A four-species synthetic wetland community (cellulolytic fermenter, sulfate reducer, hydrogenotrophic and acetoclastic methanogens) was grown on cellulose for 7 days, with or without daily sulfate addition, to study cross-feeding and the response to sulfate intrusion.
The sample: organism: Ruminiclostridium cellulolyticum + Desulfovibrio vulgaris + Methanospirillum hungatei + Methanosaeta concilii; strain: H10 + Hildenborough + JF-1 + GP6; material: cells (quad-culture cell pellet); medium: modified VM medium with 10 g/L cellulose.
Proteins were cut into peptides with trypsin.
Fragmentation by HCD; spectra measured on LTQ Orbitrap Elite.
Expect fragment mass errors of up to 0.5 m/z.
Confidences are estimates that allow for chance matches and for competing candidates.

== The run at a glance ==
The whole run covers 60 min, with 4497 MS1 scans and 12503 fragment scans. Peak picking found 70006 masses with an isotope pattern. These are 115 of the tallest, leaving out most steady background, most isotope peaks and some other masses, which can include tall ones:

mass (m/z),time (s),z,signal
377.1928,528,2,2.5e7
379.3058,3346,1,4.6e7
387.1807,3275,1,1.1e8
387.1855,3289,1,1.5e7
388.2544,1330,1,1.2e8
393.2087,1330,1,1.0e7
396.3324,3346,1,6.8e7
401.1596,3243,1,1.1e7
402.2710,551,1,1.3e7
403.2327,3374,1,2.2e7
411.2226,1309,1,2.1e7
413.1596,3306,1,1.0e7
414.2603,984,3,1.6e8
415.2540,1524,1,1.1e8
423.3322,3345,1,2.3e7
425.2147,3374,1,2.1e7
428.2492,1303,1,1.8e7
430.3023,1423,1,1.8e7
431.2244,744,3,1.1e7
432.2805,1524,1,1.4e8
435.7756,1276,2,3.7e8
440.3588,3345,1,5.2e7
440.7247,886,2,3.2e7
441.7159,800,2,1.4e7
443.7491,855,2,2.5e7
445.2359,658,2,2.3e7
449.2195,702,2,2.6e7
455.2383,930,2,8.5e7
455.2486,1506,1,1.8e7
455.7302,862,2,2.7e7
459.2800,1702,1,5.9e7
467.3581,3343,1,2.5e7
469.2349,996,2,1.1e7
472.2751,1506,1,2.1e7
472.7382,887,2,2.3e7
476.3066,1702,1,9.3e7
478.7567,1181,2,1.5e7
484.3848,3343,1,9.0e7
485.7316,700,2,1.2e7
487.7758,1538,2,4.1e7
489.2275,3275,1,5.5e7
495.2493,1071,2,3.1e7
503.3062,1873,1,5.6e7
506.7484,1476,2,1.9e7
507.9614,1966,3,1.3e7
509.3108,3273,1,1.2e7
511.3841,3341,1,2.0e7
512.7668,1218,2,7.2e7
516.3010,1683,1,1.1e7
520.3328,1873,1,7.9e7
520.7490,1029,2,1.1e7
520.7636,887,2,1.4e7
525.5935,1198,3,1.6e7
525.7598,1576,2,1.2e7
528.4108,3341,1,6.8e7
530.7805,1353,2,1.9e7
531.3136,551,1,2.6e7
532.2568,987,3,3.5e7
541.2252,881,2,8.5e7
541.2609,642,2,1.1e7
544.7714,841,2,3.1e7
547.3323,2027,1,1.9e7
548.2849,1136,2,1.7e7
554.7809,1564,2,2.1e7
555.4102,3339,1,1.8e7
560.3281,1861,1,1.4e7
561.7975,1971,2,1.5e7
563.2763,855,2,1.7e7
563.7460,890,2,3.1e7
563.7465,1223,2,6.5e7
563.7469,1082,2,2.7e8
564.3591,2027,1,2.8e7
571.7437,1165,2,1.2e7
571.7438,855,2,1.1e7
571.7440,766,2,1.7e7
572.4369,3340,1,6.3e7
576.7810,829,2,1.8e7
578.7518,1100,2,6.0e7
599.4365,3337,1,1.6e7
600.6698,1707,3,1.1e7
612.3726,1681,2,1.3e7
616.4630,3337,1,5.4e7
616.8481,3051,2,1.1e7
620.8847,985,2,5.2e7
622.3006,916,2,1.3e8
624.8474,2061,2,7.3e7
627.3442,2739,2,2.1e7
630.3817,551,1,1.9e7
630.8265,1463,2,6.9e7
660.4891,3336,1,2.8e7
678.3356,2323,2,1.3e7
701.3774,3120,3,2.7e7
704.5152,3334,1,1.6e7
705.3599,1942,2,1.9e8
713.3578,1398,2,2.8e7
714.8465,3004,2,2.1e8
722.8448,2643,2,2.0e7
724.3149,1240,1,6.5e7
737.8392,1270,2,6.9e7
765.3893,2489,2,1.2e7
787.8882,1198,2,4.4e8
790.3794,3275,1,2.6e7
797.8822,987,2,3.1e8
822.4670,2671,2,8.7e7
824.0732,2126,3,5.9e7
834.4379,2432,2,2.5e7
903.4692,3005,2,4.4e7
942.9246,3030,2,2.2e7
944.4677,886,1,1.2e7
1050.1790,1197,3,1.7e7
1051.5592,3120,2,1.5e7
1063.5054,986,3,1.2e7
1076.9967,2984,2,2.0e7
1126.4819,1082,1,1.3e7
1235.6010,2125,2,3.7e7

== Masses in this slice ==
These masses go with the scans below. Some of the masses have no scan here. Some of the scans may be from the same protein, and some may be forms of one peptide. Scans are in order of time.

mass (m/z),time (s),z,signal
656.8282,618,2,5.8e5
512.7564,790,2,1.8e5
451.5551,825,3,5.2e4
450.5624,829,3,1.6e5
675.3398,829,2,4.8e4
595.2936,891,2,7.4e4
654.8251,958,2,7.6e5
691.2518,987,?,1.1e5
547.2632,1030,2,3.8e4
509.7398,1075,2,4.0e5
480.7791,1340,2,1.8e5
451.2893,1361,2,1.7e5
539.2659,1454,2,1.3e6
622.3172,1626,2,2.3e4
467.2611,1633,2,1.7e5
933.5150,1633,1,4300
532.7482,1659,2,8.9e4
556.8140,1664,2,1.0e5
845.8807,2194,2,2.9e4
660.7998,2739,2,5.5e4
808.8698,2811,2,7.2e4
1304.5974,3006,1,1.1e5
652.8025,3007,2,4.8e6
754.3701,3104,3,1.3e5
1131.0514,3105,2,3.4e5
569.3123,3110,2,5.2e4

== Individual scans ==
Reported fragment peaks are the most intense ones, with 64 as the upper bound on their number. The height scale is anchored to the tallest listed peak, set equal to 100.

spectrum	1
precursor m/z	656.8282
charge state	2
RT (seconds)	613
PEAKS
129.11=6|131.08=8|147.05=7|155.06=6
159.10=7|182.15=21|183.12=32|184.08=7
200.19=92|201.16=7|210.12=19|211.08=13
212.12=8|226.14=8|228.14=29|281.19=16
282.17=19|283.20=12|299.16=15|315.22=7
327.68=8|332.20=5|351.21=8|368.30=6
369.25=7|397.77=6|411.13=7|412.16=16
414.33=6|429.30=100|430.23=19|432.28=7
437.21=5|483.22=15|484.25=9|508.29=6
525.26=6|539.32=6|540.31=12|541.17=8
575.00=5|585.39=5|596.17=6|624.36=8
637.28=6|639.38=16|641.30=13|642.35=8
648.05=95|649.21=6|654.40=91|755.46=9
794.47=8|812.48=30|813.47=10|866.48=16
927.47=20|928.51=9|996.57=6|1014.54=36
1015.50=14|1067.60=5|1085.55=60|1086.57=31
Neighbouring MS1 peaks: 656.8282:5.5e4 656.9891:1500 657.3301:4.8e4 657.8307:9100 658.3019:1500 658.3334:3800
Putative IDs:
* QVASDGTPQPNAK (prob. 99%)
Protein: Peptidase S74 domain-containing protein (Ccel_1519, B8I245)
Peak labels:
y1-H2O	129.11
y1	147.05
a2	200.19
b2-H2O	210.12
b2	228.14
b3-H2O	281.19
b3-NH3	282.17
b3	299.16
y3-NH3	315.22
y6²⁺	327.68
y3	332.20
b4-H2O	368.30
b4-NH3	369.25
y4-NH3	412.16
y4	429.30
y4+i	430.23
b5-H2O	483.22
y5-H2O	539.32
b6-H2O or y5-NH3	540.31
y6-NH3	637.28
b7-H2O	641.30
prec-H2O²⁺	648.05
y6	654.40
y7	755.46
y8-H2O	794.47
y8	812.48
y8+i	813.47
b9-H2O	866.48
y9	927.47
y9+i	928.51
y10-H2O	996.57
y10	1014.54
y10+i	1015.50
y11	1085.55
y11+i	1086.57

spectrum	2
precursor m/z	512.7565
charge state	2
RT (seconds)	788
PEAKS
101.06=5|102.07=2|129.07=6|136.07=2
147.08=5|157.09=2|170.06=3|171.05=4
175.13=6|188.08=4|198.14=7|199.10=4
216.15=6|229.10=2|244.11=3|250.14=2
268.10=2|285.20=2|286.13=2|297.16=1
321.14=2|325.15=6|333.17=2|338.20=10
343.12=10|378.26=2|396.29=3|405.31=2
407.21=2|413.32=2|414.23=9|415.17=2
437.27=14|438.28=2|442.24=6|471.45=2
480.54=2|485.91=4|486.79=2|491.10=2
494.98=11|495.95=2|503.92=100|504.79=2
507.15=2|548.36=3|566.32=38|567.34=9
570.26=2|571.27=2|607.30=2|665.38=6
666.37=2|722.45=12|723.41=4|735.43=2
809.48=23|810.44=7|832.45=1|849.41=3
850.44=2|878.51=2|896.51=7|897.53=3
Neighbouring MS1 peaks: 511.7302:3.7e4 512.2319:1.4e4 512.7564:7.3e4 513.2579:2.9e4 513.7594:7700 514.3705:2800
Putative IDs:
* QSSGVEVYR (prob. 99%)
Protein: Peptidase S74 domain-containing protein (Ccel_1519, B8I245)
Peak labels:
a1	101.06
y1-H2O	157.09
y1	175.13
a2	188.08
b2-H2O	198.14
b2	216.15
b3-NH3	286.13
y2	338.20
b4-NH3	343.12
y3	437.27
y3+i	438.28
b5-NH3	442.24
prec-H2O²⁺	503.92
y4-H2O	548.36
y4	566.32
y4+i	567.34
b6-NH3	571.27
y5	665.38
y5+i	666.37
y6	722.45
y6+i	723.41
y7	809.48
y7+i	810.44
y8	896.51
y8+i	897.53

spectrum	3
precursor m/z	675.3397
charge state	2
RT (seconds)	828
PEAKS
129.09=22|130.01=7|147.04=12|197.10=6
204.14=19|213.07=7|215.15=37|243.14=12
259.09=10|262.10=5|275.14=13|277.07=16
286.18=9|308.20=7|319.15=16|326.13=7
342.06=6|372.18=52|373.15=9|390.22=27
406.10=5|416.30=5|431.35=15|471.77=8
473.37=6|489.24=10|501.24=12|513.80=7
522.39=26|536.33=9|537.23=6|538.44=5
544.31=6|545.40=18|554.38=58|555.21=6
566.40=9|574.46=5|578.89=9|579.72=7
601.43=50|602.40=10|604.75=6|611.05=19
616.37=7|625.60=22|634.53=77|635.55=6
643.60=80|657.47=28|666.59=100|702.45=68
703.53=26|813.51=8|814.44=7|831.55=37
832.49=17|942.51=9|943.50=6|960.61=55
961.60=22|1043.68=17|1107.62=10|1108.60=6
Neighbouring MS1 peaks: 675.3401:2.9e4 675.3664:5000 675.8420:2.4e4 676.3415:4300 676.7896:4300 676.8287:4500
Putative IDs:
* ELM(ox)EETGLRAGK (prob. 99%)
Protein: NUDIX hydrolase (Ccel_1753, B8I2W1)
Peak labels:
y1	147.04
y2	204.14
a2	215.15
b2	243.14
y3	275.14
b3-H2O	372.18
b3-H2O+i	373.15
b3	390.22
y8²⁺	416.30
y4	431.35
y9-H2O²⁺	471.77
b4-H2O	501.24
y5	544.31
y10-H2O²⁺	545.40
y10²⁺	554.38
y6	601.43
y6+i	602.40
y11²⁺	611.05
prec-H2O²⁺	666.59
y7	702.45
y7+i	703.53
y8-H2O	813.51
y8	831.55
y8+i	832.49
y9-H2O	942.51
y9	960.61
y9+i	961.60
y10	1107.62
y10+i	1108.60

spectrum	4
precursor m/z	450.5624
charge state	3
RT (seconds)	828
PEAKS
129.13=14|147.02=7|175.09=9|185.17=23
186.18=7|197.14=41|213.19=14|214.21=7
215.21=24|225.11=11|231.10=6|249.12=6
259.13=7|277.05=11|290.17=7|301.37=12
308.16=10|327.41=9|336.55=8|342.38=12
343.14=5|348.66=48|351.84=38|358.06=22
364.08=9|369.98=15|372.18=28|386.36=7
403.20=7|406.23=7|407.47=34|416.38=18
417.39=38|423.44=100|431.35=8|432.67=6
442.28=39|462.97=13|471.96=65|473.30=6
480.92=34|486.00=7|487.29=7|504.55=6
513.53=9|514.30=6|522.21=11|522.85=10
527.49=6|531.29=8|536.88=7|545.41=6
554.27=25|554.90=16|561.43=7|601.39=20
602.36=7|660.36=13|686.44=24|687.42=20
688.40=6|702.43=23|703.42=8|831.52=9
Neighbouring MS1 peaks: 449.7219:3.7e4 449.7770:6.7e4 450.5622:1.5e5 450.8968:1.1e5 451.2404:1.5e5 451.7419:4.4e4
Same neutral mass as scan 3, at another charge and at about the same time. Shared peaks include scan 3's y1, y4, y6, y7, y8, y8²⁺ and y10²⁺.
Putative IDs:
* ELM(ox)EETGLRAGK (prob. 99%)
Protein: NUDIX hydrolase (Ccel_1753, B8I2W1)
Peak labels:
y1-H2O	129.13
y1	147.02
a2	215.21
b2-H2O	225.11
y6²⁺	301.37
y7²⁺	351.84
y10³⁺	369.98
b3-H2O	372.18
y8-H2O²⁺ or y11³⁺	407.47
y8²⁺	416.38
y4	431.35
y9²⁺	480.92
y10²⁺	554.27
y6	601.39
y7	702.43
y7+i	703.42
y8	831.52

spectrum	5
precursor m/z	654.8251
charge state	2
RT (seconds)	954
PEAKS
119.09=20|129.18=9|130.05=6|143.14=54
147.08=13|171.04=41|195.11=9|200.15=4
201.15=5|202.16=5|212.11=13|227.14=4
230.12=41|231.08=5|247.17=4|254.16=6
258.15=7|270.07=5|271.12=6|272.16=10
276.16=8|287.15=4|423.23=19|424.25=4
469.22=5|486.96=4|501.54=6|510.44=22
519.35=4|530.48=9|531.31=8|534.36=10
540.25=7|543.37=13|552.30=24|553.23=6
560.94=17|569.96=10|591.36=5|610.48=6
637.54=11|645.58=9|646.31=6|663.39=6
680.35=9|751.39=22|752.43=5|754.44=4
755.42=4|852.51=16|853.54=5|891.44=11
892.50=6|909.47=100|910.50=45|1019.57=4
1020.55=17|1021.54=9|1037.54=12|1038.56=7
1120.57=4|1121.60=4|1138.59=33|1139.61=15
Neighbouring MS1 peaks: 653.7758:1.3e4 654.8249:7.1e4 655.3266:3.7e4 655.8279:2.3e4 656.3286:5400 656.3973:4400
Putative IDs:
* AVTQGTAQEFEK (prob. 99%)
Protein: Peptidase S74 domain-containing protein (Ccel_1519, B8I245)
Peak labels:
y1-H2O	129.18
a2	143.14
y1	147.08
b2	171.04
b3-H2O	254.16
y2-H2O	258.15
b3	272.16
y2	276.16
y3	423.23
y3+i	424.25
y9-H2O²⁺	510.44
y9²⁺	519.35
y4-H2O	534.36
b6-H2O	540.25
y4	552.30
y4+i	553.23
y10-H2O²⁺	560.94
y10²⁺	569.96
y5-NH3	663.39
y5	680.35
y6	751.39
y6+i	752.43
y7	852.51
y7+i	853.54
y8-H2O	891.44
y8	909.47
y8+i	910.50
y9-H2O	1019.57
y9-NH3	1020.55
y9-NH3+i	1021.54
y9	1037.54
y9+i	1038.56
y10-H2O	1120.57
y10-NH3	1121.60
y10	1138.59
y10+i	1139.61

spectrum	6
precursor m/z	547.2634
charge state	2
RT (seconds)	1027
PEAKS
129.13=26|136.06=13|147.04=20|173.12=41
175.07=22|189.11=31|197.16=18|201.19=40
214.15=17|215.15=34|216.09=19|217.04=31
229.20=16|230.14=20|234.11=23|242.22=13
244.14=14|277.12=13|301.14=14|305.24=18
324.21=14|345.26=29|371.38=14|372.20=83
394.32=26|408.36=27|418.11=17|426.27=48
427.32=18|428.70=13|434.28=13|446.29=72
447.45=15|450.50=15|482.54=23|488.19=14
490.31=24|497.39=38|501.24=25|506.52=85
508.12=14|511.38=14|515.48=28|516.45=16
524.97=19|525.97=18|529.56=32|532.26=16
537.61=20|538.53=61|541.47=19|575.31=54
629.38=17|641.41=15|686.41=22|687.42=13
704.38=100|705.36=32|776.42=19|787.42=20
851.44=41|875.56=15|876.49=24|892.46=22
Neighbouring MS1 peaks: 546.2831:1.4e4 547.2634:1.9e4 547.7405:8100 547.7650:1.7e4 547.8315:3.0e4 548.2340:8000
Relative to scan 3, this peptide measures about 256.15 Da lighter. Moved by the same mass: that scan's y4 to 175.07 (y1 here), y6 to 345.26 (y3 here), y7 to 446.29 (y4 here), y8 to 575.31 (y5 here), y9 to 704.38 (y6 here).
Putative IDs:
* ELM(ox)EETGLR (prob. 99%)
Protein: NUDIX hydrolase (Ccel_1753, B8I2W1)
Peak labels:
y1	175.07
a2	215.15
y3	345.26
b3-H2O	372.20
y7²⁺	426.27
y4	446.29
y4+i	447.45
b4-H2O	501.24
prec-H2O²⁺	538.53
y5	575.31
y6-H2O	686.41
y6-H2O+i	687.42
y6	704.38
y6+i	705.36
y7	851.44

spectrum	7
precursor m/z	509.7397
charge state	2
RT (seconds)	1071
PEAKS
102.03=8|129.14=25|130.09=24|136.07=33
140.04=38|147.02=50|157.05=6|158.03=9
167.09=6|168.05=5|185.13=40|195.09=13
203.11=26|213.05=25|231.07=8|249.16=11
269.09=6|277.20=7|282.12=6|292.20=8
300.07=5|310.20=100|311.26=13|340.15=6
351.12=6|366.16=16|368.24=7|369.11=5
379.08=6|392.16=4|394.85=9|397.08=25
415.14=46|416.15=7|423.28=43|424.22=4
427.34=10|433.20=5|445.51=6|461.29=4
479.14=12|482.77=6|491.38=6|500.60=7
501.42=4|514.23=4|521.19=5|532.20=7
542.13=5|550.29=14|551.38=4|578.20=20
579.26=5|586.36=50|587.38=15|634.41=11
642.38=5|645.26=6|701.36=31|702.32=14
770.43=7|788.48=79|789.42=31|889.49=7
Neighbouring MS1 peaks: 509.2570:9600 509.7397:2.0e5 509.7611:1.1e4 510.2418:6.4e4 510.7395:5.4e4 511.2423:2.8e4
Putative IDs:
* ETSDYLYK (prob. 99%)
Protein: Extracellular solute-binding protein family 1 (Ccel_2115, B8I427)
Peak labels:
a1	102.03
y1-H2O	129.14
immonium Y	136.07
y1	147.02
a2	203.11
b2-H2O	213.05
b2	231.07
y2-H2O	292.20
b3-H2O	300.07
y2	310.20
y6²⁺	394.85
b4-H2O	415.14
b4-H2O+i	416.15
y3	423.28
y3+i	424.22
b4	433.20
b5-H2O	578.20
b5-H2O+i	579.26
y4	586.36
y4+i	587.38
y5	701.36
y5+i	702.32
y6-H2O	770.43
y6	788.48
y6+i	789.42
y7	889.49

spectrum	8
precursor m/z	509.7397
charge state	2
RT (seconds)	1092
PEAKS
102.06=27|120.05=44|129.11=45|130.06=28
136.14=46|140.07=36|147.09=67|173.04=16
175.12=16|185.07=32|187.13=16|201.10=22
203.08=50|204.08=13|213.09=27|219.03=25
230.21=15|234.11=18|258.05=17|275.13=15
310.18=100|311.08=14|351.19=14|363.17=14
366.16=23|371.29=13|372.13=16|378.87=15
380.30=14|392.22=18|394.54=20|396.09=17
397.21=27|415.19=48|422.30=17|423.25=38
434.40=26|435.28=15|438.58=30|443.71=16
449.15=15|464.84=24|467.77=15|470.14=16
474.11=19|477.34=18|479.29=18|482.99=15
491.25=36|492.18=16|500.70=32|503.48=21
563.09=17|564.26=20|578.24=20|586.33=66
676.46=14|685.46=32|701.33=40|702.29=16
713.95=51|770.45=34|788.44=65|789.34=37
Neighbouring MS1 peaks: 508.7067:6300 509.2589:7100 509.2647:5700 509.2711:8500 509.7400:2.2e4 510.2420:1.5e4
Same precursor as scan 7 and at about the same time. The peaks in common include that scan's y1, y2, y3, y4, y5 and y6.
Putative IDs:
* ETSDYLYK (prob. 99%)
Protein: Extracellular solute-binding protein family 1 (Ccel_2115, B8I427)
Peak labels:
a1	102.06
y1-H2O	129.11
immonium Y	136.14
y1	147.09
a2	203.08
b2-H2O	213.09
y2	310.18
y5²⁺	351.19
y3	423.25
prec-H2O²⁺	500.70
b5-H2O	578.24
y4	586.33
y5	701.33
y5+i	702.29
y6	788.44
y6+i	789.34

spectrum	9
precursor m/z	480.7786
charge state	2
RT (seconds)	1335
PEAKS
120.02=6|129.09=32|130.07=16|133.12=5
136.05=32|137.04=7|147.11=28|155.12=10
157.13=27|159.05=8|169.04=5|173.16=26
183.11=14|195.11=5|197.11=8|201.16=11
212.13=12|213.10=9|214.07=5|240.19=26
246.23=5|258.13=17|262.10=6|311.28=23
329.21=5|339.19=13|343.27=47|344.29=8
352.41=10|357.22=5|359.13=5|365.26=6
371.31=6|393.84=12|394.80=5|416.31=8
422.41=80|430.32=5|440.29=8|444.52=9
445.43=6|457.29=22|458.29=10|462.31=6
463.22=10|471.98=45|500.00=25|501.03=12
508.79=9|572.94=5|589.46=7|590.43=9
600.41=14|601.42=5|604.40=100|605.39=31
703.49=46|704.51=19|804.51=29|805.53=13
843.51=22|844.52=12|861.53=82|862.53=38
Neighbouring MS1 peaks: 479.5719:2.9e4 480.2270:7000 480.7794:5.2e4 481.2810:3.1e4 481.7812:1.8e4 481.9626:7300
Putative IDs:
* VGTVFNPVK (prob. 99%)
Protein: GHMP kinase N-terminal domain-containing protein (Ccel_1041, B8I9E3)
Peak labels:
immonium F	120.02
a2	129.09
y1	147.11
b2	157.13
b3-H2O	240.19
y2	246.23
b3	258.13
a4	329.21
b4-H2O	339.19
y3	343.27
y6²⁺	352.41
b4	357.22
y4-NH3	440.29
y4	457.29
prec-H2O²⁺	471.98
b6-H2O	600.41
y5	604.40
y5+i	605.39
y6	703.49
y6+i	704.51
y7	804.51
y7+i	805.53
y8-H2O	843.51
y8	861.53
y8+i	862.53

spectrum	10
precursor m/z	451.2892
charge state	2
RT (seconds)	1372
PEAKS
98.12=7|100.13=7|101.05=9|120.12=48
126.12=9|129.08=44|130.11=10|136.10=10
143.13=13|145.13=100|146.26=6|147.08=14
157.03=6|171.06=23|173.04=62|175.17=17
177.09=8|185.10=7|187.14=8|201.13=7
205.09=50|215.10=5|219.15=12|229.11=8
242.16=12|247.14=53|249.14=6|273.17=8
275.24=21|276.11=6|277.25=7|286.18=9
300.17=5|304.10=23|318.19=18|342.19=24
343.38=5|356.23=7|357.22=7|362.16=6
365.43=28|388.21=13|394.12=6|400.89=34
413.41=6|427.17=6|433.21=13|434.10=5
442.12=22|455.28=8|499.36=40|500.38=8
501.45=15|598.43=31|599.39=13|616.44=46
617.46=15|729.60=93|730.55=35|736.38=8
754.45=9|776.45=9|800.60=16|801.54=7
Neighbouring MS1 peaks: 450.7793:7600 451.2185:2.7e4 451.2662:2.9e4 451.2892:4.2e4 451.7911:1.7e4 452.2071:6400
Putative IDs:
* TALDLLKK (prob. 99%)
Protein: Peptidase S74 domain-containing protein (Ccel_1519, B8I245)
Peak labels:
y1-H2O	129.08
a2	145.13
y1	147.08
b2	173.04
y2	275.24
b3	286.18
y6²⁺	365.43
y3	388.21
y7²⁺	400.89
prec-H2O²⁺	442.12
y4	501.45
y5	616.44
y5+i	617.46
y6	729.60
y6+i	730.55
y7	800.60
y7+i	801.54

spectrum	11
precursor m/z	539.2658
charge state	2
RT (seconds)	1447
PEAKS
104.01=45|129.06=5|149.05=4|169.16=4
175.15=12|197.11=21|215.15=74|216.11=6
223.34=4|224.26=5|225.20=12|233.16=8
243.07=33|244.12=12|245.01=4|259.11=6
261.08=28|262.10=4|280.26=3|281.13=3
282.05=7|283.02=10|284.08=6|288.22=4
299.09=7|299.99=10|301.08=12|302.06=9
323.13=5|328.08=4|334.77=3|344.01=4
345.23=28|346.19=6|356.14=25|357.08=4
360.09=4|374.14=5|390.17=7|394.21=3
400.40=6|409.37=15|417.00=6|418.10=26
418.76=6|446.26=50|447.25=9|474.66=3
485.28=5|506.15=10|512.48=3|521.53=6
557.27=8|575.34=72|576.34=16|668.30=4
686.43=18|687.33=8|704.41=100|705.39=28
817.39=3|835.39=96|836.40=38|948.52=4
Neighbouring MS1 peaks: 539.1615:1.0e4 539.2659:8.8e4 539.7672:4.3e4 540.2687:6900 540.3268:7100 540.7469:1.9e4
Relative to scan 6, the neutral mass is about 16.00 Da lighter. The peaks in common include that scan's y1, y3, y4, y5 and y6. Moved by the same mass, divided by the ion's charge: that scan's y7 to 835.39, y7²⁺ to 418.10.
Putative IDs:
* ELMEETGLR (prob. 99%)
Protein: NUDIX hydrolase (Ccel_1753, B8I2W1)
Peak labels:
immonium M	104.01
y1	175.15
a2	215.15
b2-H2O	225.20
b2	243.07
y2	288.22
y3	345.23
b3-H2O	356.14
b3-H2O+i	357.08
b3	374.14
y7-H2O²⁺	409.37
y7²⁺	418.10
y4	446.26
y4+i	447.25
b4-H2O	485.28
y5-H2O	557.27
y5	575.34
y5+i	576.34
y6-H2O	686.43
y6	704.41
y6+i	705.39
y7-H2O	817.39
y7	835.39
y7+i	836.40
y8	948.52

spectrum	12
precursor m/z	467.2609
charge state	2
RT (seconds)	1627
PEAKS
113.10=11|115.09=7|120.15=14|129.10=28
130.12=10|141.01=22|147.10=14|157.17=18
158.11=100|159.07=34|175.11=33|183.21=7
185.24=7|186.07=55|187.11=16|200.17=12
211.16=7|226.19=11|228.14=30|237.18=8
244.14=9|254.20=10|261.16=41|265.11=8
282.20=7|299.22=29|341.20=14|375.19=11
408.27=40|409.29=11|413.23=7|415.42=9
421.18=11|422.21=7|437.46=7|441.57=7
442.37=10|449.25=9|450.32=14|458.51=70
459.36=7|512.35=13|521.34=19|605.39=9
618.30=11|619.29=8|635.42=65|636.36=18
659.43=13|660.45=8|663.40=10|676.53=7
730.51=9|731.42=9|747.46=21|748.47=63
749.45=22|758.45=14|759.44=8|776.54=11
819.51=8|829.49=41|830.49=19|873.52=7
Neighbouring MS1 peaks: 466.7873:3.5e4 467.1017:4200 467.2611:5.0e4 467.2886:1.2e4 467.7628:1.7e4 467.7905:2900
Putative IDs:
* NAINIFNK (prob. 99%)
Protein: Extracellular solute-binding protein family 1 (Ccel_2115, B8I427)
Peak labels:
immonium F	120.15
y1-H2O	129.10
y1	147.10
a2	158.11
b2	186.07
y2-NH3	244.14
y2	261.16
b3-NH3	282.20
b3	299.22
y3	408.27
y3+i	409.29
b4	413.23
prec-H2O²⁺	458.51
y4	521.34
y5	635.42
y5+i	636.36
y6	748.47
y6+i	749.45
y7	819.51

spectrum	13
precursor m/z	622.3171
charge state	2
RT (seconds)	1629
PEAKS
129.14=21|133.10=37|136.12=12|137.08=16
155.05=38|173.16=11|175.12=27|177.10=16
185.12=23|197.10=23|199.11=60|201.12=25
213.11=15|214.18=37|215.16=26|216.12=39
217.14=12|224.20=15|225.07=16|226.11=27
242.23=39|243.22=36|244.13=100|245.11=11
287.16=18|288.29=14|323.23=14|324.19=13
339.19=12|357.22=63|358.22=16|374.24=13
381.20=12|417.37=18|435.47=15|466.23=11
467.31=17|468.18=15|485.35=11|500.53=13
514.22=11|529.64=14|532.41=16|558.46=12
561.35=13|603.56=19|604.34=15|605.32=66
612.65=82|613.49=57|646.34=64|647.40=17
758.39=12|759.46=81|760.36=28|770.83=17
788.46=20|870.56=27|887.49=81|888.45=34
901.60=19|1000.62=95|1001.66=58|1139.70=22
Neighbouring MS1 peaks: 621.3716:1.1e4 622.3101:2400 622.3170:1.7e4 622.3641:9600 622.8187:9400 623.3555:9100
Putative IDs:
* NELQINDEIR (prob. 99%)
Protein: Translation initiation factor IF-3 (infC, B8I6Z6)
Peak labels:
y1	175.12
a2	216.12
b2-H2O	226.11
b2	244.13
b3-H2O	339.19
b3	357.22
b3+i	358.22
y3	417.37
b4-H2O	467.31
b4	485.35
y4	532.41
y5	646.34
y5+i	647.40
y6	759.46
y6+i	760.36
y7	887.49
y7+i	888.45
y8	1000.62
y8+i	1001.66

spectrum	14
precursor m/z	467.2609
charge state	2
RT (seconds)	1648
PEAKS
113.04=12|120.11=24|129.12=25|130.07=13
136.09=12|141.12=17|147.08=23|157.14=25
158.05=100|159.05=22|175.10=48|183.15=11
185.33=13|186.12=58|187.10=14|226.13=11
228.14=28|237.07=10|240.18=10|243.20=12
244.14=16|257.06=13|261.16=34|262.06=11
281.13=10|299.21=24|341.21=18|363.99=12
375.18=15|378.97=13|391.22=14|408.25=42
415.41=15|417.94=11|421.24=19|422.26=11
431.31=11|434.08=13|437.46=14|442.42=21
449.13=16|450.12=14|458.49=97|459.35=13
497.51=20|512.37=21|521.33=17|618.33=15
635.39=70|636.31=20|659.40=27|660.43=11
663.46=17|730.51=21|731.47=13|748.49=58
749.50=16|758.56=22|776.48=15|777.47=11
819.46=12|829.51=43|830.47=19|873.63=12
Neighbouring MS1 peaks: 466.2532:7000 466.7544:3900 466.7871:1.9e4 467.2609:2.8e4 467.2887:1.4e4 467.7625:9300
The same precursor as scan 12 and at about the same time. Shared peaks include that scan's b3, y1, y2, y3, y4, y5, y6 and y7.
Putative IDs:
* NAINIFNK (prob. 99%)
Protein: Extracellular solute-binding protein family 1 (Ccel_2115, B8I427)
Peak labels:
immonium F	120.11
y1-H2O	129.12
y1	147.08
a2	158.05
b2	186.12
y2-H2O	243.20
y2-NH3	244.14
y2	261.16
b3-H2O	281.13
b3	299.21
y3-NH3	391.22
y3	408.25
prec-H2O²⁺	458.49
y4	521.33
y5-NH3	618.33
y5	635.39
y5+i	636.31
y6	748.49
y6+i	749.50
y7	819.46

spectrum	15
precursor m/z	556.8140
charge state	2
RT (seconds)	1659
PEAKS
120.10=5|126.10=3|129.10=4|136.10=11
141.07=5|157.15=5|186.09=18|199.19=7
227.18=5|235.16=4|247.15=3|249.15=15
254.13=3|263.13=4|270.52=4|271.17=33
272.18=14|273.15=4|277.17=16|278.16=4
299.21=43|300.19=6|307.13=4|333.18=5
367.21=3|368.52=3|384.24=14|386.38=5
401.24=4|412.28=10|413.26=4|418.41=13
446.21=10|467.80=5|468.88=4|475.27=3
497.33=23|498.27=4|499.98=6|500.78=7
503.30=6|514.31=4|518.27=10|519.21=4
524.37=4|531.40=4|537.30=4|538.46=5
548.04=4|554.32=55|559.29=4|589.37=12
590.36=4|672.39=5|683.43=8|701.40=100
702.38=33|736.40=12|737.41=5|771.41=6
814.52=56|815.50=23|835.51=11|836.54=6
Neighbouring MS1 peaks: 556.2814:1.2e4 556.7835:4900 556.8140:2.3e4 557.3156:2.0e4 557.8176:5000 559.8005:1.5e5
Putative IDs:
* GGAIIFGPQPR (prob. 99%)
Protein: Large ribosomal subunit protein uL4 (rplD, Q72CH9, Nitratidesulfovibrio vulgaris)
Peak labels:
immonium F	120.10
y1-H2O	157.15
b3	186.09
a4	271.17
y2	272.18
b4	299.21
a5	384.24
b5	412.28
b5+i	413.26
y4	497.33
y4+i	498.27
y5-NH3	537.30
y5	554.32
b6	559.29
y6-H2O	683.43
y6	701.40
y6+i	702.38
y7	814.52
y7+i	815.50

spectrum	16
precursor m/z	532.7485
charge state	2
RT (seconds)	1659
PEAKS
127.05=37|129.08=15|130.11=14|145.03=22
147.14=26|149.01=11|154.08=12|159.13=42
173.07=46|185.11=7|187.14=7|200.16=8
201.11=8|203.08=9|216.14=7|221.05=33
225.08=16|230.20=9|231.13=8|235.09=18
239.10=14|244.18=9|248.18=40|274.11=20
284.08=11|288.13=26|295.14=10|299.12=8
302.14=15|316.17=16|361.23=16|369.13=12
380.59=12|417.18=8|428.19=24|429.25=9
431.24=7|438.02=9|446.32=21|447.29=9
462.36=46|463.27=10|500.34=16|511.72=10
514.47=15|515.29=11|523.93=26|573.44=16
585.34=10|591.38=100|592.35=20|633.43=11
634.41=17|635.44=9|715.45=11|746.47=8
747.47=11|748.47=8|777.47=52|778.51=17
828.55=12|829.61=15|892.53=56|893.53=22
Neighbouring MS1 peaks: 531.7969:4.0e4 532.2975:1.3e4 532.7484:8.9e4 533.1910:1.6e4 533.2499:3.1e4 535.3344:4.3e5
Putative IDs:
* GDDWETLTK (prob. 99%)
Protein: Peptidase S74 domain-containing protein (Ccel_1519, B8I245)
Peak labels:
a2	145.03
y1	147.14
immonium W	159.13
b2	173.07
y2-H2O	230.20
y2	248.18
b3	288.13
y3	361.23
y4	462.36
y4+i	463.27
prec-H2O²⁺	523.93
y5	591.38
y5+i	592.35
y6	777.47
y6+i	778.51
y7	892.53
y7+i	893.53

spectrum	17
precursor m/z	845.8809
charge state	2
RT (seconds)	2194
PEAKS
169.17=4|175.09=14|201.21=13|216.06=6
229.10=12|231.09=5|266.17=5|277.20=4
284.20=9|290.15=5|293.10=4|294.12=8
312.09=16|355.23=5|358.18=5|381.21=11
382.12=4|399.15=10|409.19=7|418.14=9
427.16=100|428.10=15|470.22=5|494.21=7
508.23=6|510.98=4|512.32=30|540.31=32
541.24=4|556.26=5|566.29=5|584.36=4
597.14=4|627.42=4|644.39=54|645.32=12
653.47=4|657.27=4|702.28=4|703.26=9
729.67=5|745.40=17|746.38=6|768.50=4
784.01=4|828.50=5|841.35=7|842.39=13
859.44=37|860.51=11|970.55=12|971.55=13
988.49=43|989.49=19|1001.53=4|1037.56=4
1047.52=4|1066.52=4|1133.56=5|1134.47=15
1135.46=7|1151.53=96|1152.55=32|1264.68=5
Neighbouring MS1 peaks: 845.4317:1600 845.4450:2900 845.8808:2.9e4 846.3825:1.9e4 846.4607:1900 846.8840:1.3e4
Putative IDs:
* (pyro)-QSIDIYENTPEQDR (prob. 99%)
Protein: Extracellular solute-binding protein family 1 (Ccel_2115, B8I427)
Peak labels:
y1	175.09
a3	284.20
y2	290.15
b3-H2O	294.12
b3	312.09
a4	399.15
b4-H2O	409.19
y3	418.14
b4	427.16
b4+i	428.10
a5	512.32
b5	540.31
b5+i	541.24
y5	644.39
y5+i	645.32
b6	703.26
y6	745.40
y6+i	746.38
y7-H2O	841.35
y7-NH3	842.39
y7	859.44
y7+i	860.51
y8-H2O	970.55
y8	988.49
y8+i	989.49
b9	1047.52
y9-H2O	1133.56
y9-NH3	1134.47
y9-NH3+i	1135.46
y9	1151.53
y9+i	1152.55
y10	1264.68

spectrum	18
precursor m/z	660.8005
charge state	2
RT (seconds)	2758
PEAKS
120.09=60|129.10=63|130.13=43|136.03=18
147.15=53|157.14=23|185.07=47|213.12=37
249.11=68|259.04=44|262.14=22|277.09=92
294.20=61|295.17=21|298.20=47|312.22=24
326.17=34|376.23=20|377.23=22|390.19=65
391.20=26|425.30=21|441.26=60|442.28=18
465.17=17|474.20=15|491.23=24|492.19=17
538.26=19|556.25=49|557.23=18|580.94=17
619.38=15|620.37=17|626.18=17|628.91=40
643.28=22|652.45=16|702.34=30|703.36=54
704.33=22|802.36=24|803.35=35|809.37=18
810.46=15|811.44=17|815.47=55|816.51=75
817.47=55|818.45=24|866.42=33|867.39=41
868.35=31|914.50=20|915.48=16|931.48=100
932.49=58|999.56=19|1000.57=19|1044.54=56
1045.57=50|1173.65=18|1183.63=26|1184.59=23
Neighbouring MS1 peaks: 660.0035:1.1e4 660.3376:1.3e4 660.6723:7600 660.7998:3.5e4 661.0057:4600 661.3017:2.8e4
Putative IDs:
* M(ox)EINNFDFFK (prob. 99%)
Protein: GHMP kinase N-terminal domain-containing protein (Ccel_1041, B8I9E3)
Peak labels:
y1-H2O	129.10
y1	147.15
a2	249.11
b2-H2O	259.04
b2	277.09
y2	294.20
b3	390.19
y3	441.26
y3+i	442.28
y4-H2O	538.26
y4	556.25
y4+i	557.23
y5	703.36
y5+i	704.33
y7-NH3	914.50
y7	931.48
y7+i	932.49
y8	1044.54
y9	1173.65

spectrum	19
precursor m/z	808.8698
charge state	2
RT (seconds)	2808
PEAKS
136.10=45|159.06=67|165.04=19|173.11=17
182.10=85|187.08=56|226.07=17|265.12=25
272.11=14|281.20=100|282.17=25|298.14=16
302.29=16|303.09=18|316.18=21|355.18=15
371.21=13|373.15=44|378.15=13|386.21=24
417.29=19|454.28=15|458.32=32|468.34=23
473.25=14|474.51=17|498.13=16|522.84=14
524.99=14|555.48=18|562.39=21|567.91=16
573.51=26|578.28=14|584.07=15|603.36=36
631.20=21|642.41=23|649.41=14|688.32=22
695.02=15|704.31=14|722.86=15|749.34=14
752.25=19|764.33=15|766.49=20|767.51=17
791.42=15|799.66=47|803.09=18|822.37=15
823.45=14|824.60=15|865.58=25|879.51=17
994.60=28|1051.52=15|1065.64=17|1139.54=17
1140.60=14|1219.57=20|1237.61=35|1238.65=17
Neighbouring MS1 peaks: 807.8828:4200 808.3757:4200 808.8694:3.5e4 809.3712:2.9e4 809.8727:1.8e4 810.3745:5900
Putative IDs:
* SVEGIYDTAEDGVVY (prob. 99%)
Protein: Peptidase S74 domain-containing protein (Ccel_1519, B8I245)
Peak labels:
immonium Y	136.10
a2	159.06
y1	182.10
b2	187.08
y2	281.20
b3-H2O	298.14
b3	316.18
b4-H2O	355.18
b4	373.15
a5	458.32
b5-H2O	468.34
b6-H2O	631.20
b6	649.41
y7	752.25
b7	764.33
prec-H2O²⁺	799.66
b8	865.58
b10	1065.64
b12-H2O	1219.57
b12	1237.61
b12+i	1238.65

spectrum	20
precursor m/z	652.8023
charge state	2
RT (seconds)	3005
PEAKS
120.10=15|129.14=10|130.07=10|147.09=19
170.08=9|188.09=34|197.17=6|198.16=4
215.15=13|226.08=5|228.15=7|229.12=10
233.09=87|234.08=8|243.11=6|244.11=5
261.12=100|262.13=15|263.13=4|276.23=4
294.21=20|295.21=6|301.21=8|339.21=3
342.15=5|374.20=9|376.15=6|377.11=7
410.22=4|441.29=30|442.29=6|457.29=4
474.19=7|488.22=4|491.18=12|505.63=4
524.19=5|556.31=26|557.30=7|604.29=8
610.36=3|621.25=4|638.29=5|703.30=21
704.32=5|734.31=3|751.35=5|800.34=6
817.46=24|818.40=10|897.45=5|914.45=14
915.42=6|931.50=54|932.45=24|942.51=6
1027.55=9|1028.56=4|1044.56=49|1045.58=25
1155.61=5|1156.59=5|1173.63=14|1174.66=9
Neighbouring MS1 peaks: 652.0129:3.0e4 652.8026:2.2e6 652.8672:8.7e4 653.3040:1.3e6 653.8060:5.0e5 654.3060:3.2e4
Against scan 18, the neutral mass is about 16.00 Da lighter. Recurring here: that scan's y1, y2, y3, y4, y5, y7, y8 and y9. Moved by the same mass: that scan's b2 to 261.12, b3 to 374.20.
Putative IDs:
* MEINNFDFFK (prob. 99%)
Protein: GHMP kinase N-terminal domain-containing protein (Ccel_1041, B8I9E3)
Peak labels:
immonium F	120.10
y1-H2O	129.14
y1-NH3	130.07
y1	147.09
a2	233.09
b2-H2O	243.11
b2	261.12
y2-H2O	276.23
y2	294.21
b3	374.20
y3	441.29
y3+i	442.29
b4	488.22
y4	556.31
y4+i	557.30
y5	703.30
y5+i	704.32
y6-NH3	800.34
y6	817.46
y6+i	818.40
y7-NH3	914.45
y7-NH3+i	915.42
y7	931.50
y7+i	932.45
y8-NH3	1027.55
y8-NH3+i	1028.56
y8	1044.56
y8+i	1045.58
y9-H2O	1155.61
y9	1173.63
y9+i	1174.66

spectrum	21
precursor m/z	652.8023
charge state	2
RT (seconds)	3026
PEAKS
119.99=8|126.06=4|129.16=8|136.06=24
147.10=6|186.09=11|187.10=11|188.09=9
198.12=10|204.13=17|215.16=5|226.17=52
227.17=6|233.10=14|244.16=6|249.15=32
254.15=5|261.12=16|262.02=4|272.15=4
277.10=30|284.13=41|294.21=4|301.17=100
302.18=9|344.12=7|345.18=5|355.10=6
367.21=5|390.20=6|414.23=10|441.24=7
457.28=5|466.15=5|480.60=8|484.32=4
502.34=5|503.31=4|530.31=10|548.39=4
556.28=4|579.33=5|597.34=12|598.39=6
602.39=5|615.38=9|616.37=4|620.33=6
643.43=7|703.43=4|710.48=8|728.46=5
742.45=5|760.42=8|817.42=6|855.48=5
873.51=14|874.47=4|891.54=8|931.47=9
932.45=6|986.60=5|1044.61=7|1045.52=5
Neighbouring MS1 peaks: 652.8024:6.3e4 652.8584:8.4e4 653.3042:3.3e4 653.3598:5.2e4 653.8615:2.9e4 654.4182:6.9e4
The same precursor as scan 20 and at about the same time. The peaks in common include that scan's y1, y2, y3, y4, y5, y6, y7 and y8.
Putative IDs:
* MEINNFDFFK (prob. 99%)
Protein: GHMP kinase N-terminal domain-containing protein (Ccel_1041, B8I9E3)
Peak labels:
immonium F	119.99
y1-H2O	129.16
y1	147.10
a2	233.10
b2	261.12
y2-NH3	277.10
y2	294.21
y3	441.24
y4	556.28
b5	602.39
y5	703.43
y6	817.42
y7	931.47
y7+i	932.45
y8	1044.61
y8+i	1045.52

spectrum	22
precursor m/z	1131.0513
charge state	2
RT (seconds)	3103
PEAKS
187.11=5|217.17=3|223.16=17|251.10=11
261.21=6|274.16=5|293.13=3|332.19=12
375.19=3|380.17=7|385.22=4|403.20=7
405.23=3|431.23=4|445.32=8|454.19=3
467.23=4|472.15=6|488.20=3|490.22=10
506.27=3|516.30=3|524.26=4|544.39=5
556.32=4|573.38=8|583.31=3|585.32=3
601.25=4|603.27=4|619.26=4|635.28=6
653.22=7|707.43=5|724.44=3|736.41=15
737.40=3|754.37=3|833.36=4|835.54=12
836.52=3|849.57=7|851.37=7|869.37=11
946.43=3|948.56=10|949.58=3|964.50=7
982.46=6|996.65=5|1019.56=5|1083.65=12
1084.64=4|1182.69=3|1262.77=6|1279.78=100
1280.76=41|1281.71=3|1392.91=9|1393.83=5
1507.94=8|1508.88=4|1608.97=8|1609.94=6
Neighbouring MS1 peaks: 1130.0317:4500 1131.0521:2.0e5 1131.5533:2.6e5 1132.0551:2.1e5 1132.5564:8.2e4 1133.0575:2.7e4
Putative IDs:
* SYESGETDIPVSFLYQIANK (prob. 99%)
Protein: Transcriptional regulator, XRE family (Ccel_0495, B8I6I5)
Peak labels:
a2	223.16
b2	251.10
y2	261.21
y3	332.19
b3	380.17
y4	445.32
b4	467.23
b5-H2O	506.27
b5	524.26
y5-NH3	556.32
y5	573.38
b6-H2O	635.28
b6	653.22
y6	736.41
y6+i	737.40
b7	754.37
y7	849.57
b8-H2O	851.37
b8	869.37
b9-H2O	964.50
b9	982.46
y8	996.65
y9	1083.65
y9+i	1084.64
y10	1182.69
y11-NH3	1262.77
y11	1279.78
y11+i	1280.76
y12	1392.91
y12+i	1393.83
y13	1507.94
y13+i	1508.88
y14	1608.97
y14+i	1609.94

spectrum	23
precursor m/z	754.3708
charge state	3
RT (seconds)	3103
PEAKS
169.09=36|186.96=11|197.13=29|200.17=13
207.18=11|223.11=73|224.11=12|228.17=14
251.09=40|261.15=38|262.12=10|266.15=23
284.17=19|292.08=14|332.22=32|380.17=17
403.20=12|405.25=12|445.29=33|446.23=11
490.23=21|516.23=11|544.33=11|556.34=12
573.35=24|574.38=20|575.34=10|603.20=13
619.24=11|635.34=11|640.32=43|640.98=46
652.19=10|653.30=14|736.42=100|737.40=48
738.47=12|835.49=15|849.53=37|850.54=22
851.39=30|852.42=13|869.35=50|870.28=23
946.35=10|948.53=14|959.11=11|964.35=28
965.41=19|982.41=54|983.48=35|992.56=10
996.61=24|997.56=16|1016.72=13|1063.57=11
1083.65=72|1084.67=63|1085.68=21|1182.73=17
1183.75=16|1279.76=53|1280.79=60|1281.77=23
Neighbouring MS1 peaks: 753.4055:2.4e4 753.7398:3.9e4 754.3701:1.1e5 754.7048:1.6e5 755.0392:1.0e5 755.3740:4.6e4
The same neutral mass as scan 22, at another charge and at about the same time. Recurring here: scan 22's y4, y5, y6, y7, y8, y9, y10 and y11.
Putative IDs:
* SYESGETDIPVSFLYQIANK (prob. 99%)
Protein: Transcriptional regulator, XRE family (Ccel_0495, B8I6I5)
Peak labels:
a2	223.11
b2	251.09
y2	261.15
y3	332.22
b3	380.17
y4	445.29
y4+i	446.23
y5-NH3	556.34
y5	573.35
b6-H2O	635.34
y11²⁺	640.32
b6	653.30
y6	736.42
y6+i	737.40
y7	849.53
y7+i	850.54
b8-H2O	851.39
b8-H2O+i	852.42
b8	869.35
b8+i	870.28
b9-H2O	964.35
b9-H2O+i	965.41
b9	982.41
b9+i	983.48
y8	996.61
y8+i	997.56
y9	1083.65
y10	1182.73
y10+i	1183.75
y11	1279.76

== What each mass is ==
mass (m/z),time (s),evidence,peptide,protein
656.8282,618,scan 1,QVASDGTPQPNAK,Peptidase S74 domain-containing protein (B8I245)
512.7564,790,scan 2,QSSGVEVYR,Peptidase S74 domain-containing protein (B8I245)
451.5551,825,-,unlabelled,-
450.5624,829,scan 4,ELM(ox)EETGLRAGK,NUDIX hydrolase (B8I2W1)
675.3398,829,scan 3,ELM(ox)EETGLRAGK,NUDIX hydrolase (B8I2W1)
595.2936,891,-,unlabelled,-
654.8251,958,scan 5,AVTQGTAQEFEK,Peptidase S74 domain-containing protein (B8I245)
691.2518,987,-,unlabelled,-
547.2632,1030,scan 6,ELM(ox)EETGLR,NUDIX hydrolase (B8I2W1)
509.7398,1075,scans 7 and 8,ETSDYLYK,Extracellular solute-binding protein family 1 (B8I427)
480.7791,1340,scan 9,VGTVFNPVK,GHMP kinase N-terminal domain-containing protein (B8I9E3)
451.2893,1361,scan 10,TALDLLKK,Peptidase S74 domain-containing protein (B8I245)
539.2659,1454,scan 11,ELMEETGLR,NUDIX hydrolase (B8I2W1)
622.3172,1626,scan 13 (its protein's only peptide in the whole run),NELQINDEIR,infC (rests on one peptide)
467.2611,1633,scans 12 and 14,NAINIFNK,Extracellular solute-binding protein family 1 (B8I427)
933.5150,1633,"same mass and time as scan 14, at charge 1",NAINIFNK,Extracellular solute-binding protein family 1 (B8I427)
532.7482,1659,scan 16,GDDWETLTK,Peptidase S74 domain-containing protein (B8I245)
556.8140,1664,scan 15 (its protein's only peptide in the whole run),GGAIIFGPQPR,rplD (rests on one peptide)
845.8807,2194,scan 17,(pyro)-QSIDIYENTPEQDR,Extracellular solute-binding protein family 1 (B8I427)
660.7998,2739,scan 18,M(ox)EINNFDFFK,GHMP kinase N-terminal domain-containing protein (B8I9E3)
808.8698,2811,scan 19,SVEGIYDTAEDGVVY,Peptidase S74 domain-containing protein (B8I245)
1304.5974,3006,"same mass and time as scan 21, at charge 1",MEINNFDFFK,GHMP kinase N-terminal domain-containing protein (B8I9E3)
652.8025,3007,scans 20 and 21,MEINNFDFFK,GHMP kinase N-terminal domain-containing protein (B8I9E3)
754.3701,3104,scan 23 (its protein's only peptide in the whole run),SYESGETDIPVSFLYQIANK,"Transcriptional regulator, XRE family (B8I6I5) (rests on one peptide)"
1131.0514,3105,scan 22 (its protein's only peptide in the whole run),SYESGETDIPVSFLYQIANK,"Transcriptional regulator, XRE family (B8I6I5) (rests on one peptide)"
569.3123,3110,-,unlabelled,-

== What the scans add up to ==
- Scans 1, 2, 5, 10, 16 and 19: 6 peptides of Peptidase S74 domain-containing protein (Ccel_1519, B8I245). These scans cover residues 170-196, 328-336, 744-752, 1161-1173 and 1826-1833 of its 1910 residues.
- Scans 3, 4, 6 and 11: 2 peptides of NUDIX hydrolase (Ccel_1753, B8I2W1). These scans cover residues 92-103 of its 180 residues.
- Scans 7, 8, 12, 14 and 17: 3 peptides of Extracellular solute-binding protein family 1 (Ccel_2115, B8I427). These scans cover residues 188-195, 347-354 and 376-389 of its 432 residues.
- Scans 9, 18, 20 and 21: 2 peptides of GHMP kinase N-terminal domain-containing protein (Ccel_1041, B8I9E3). These scans cover residues 1-19 of its 360 residues.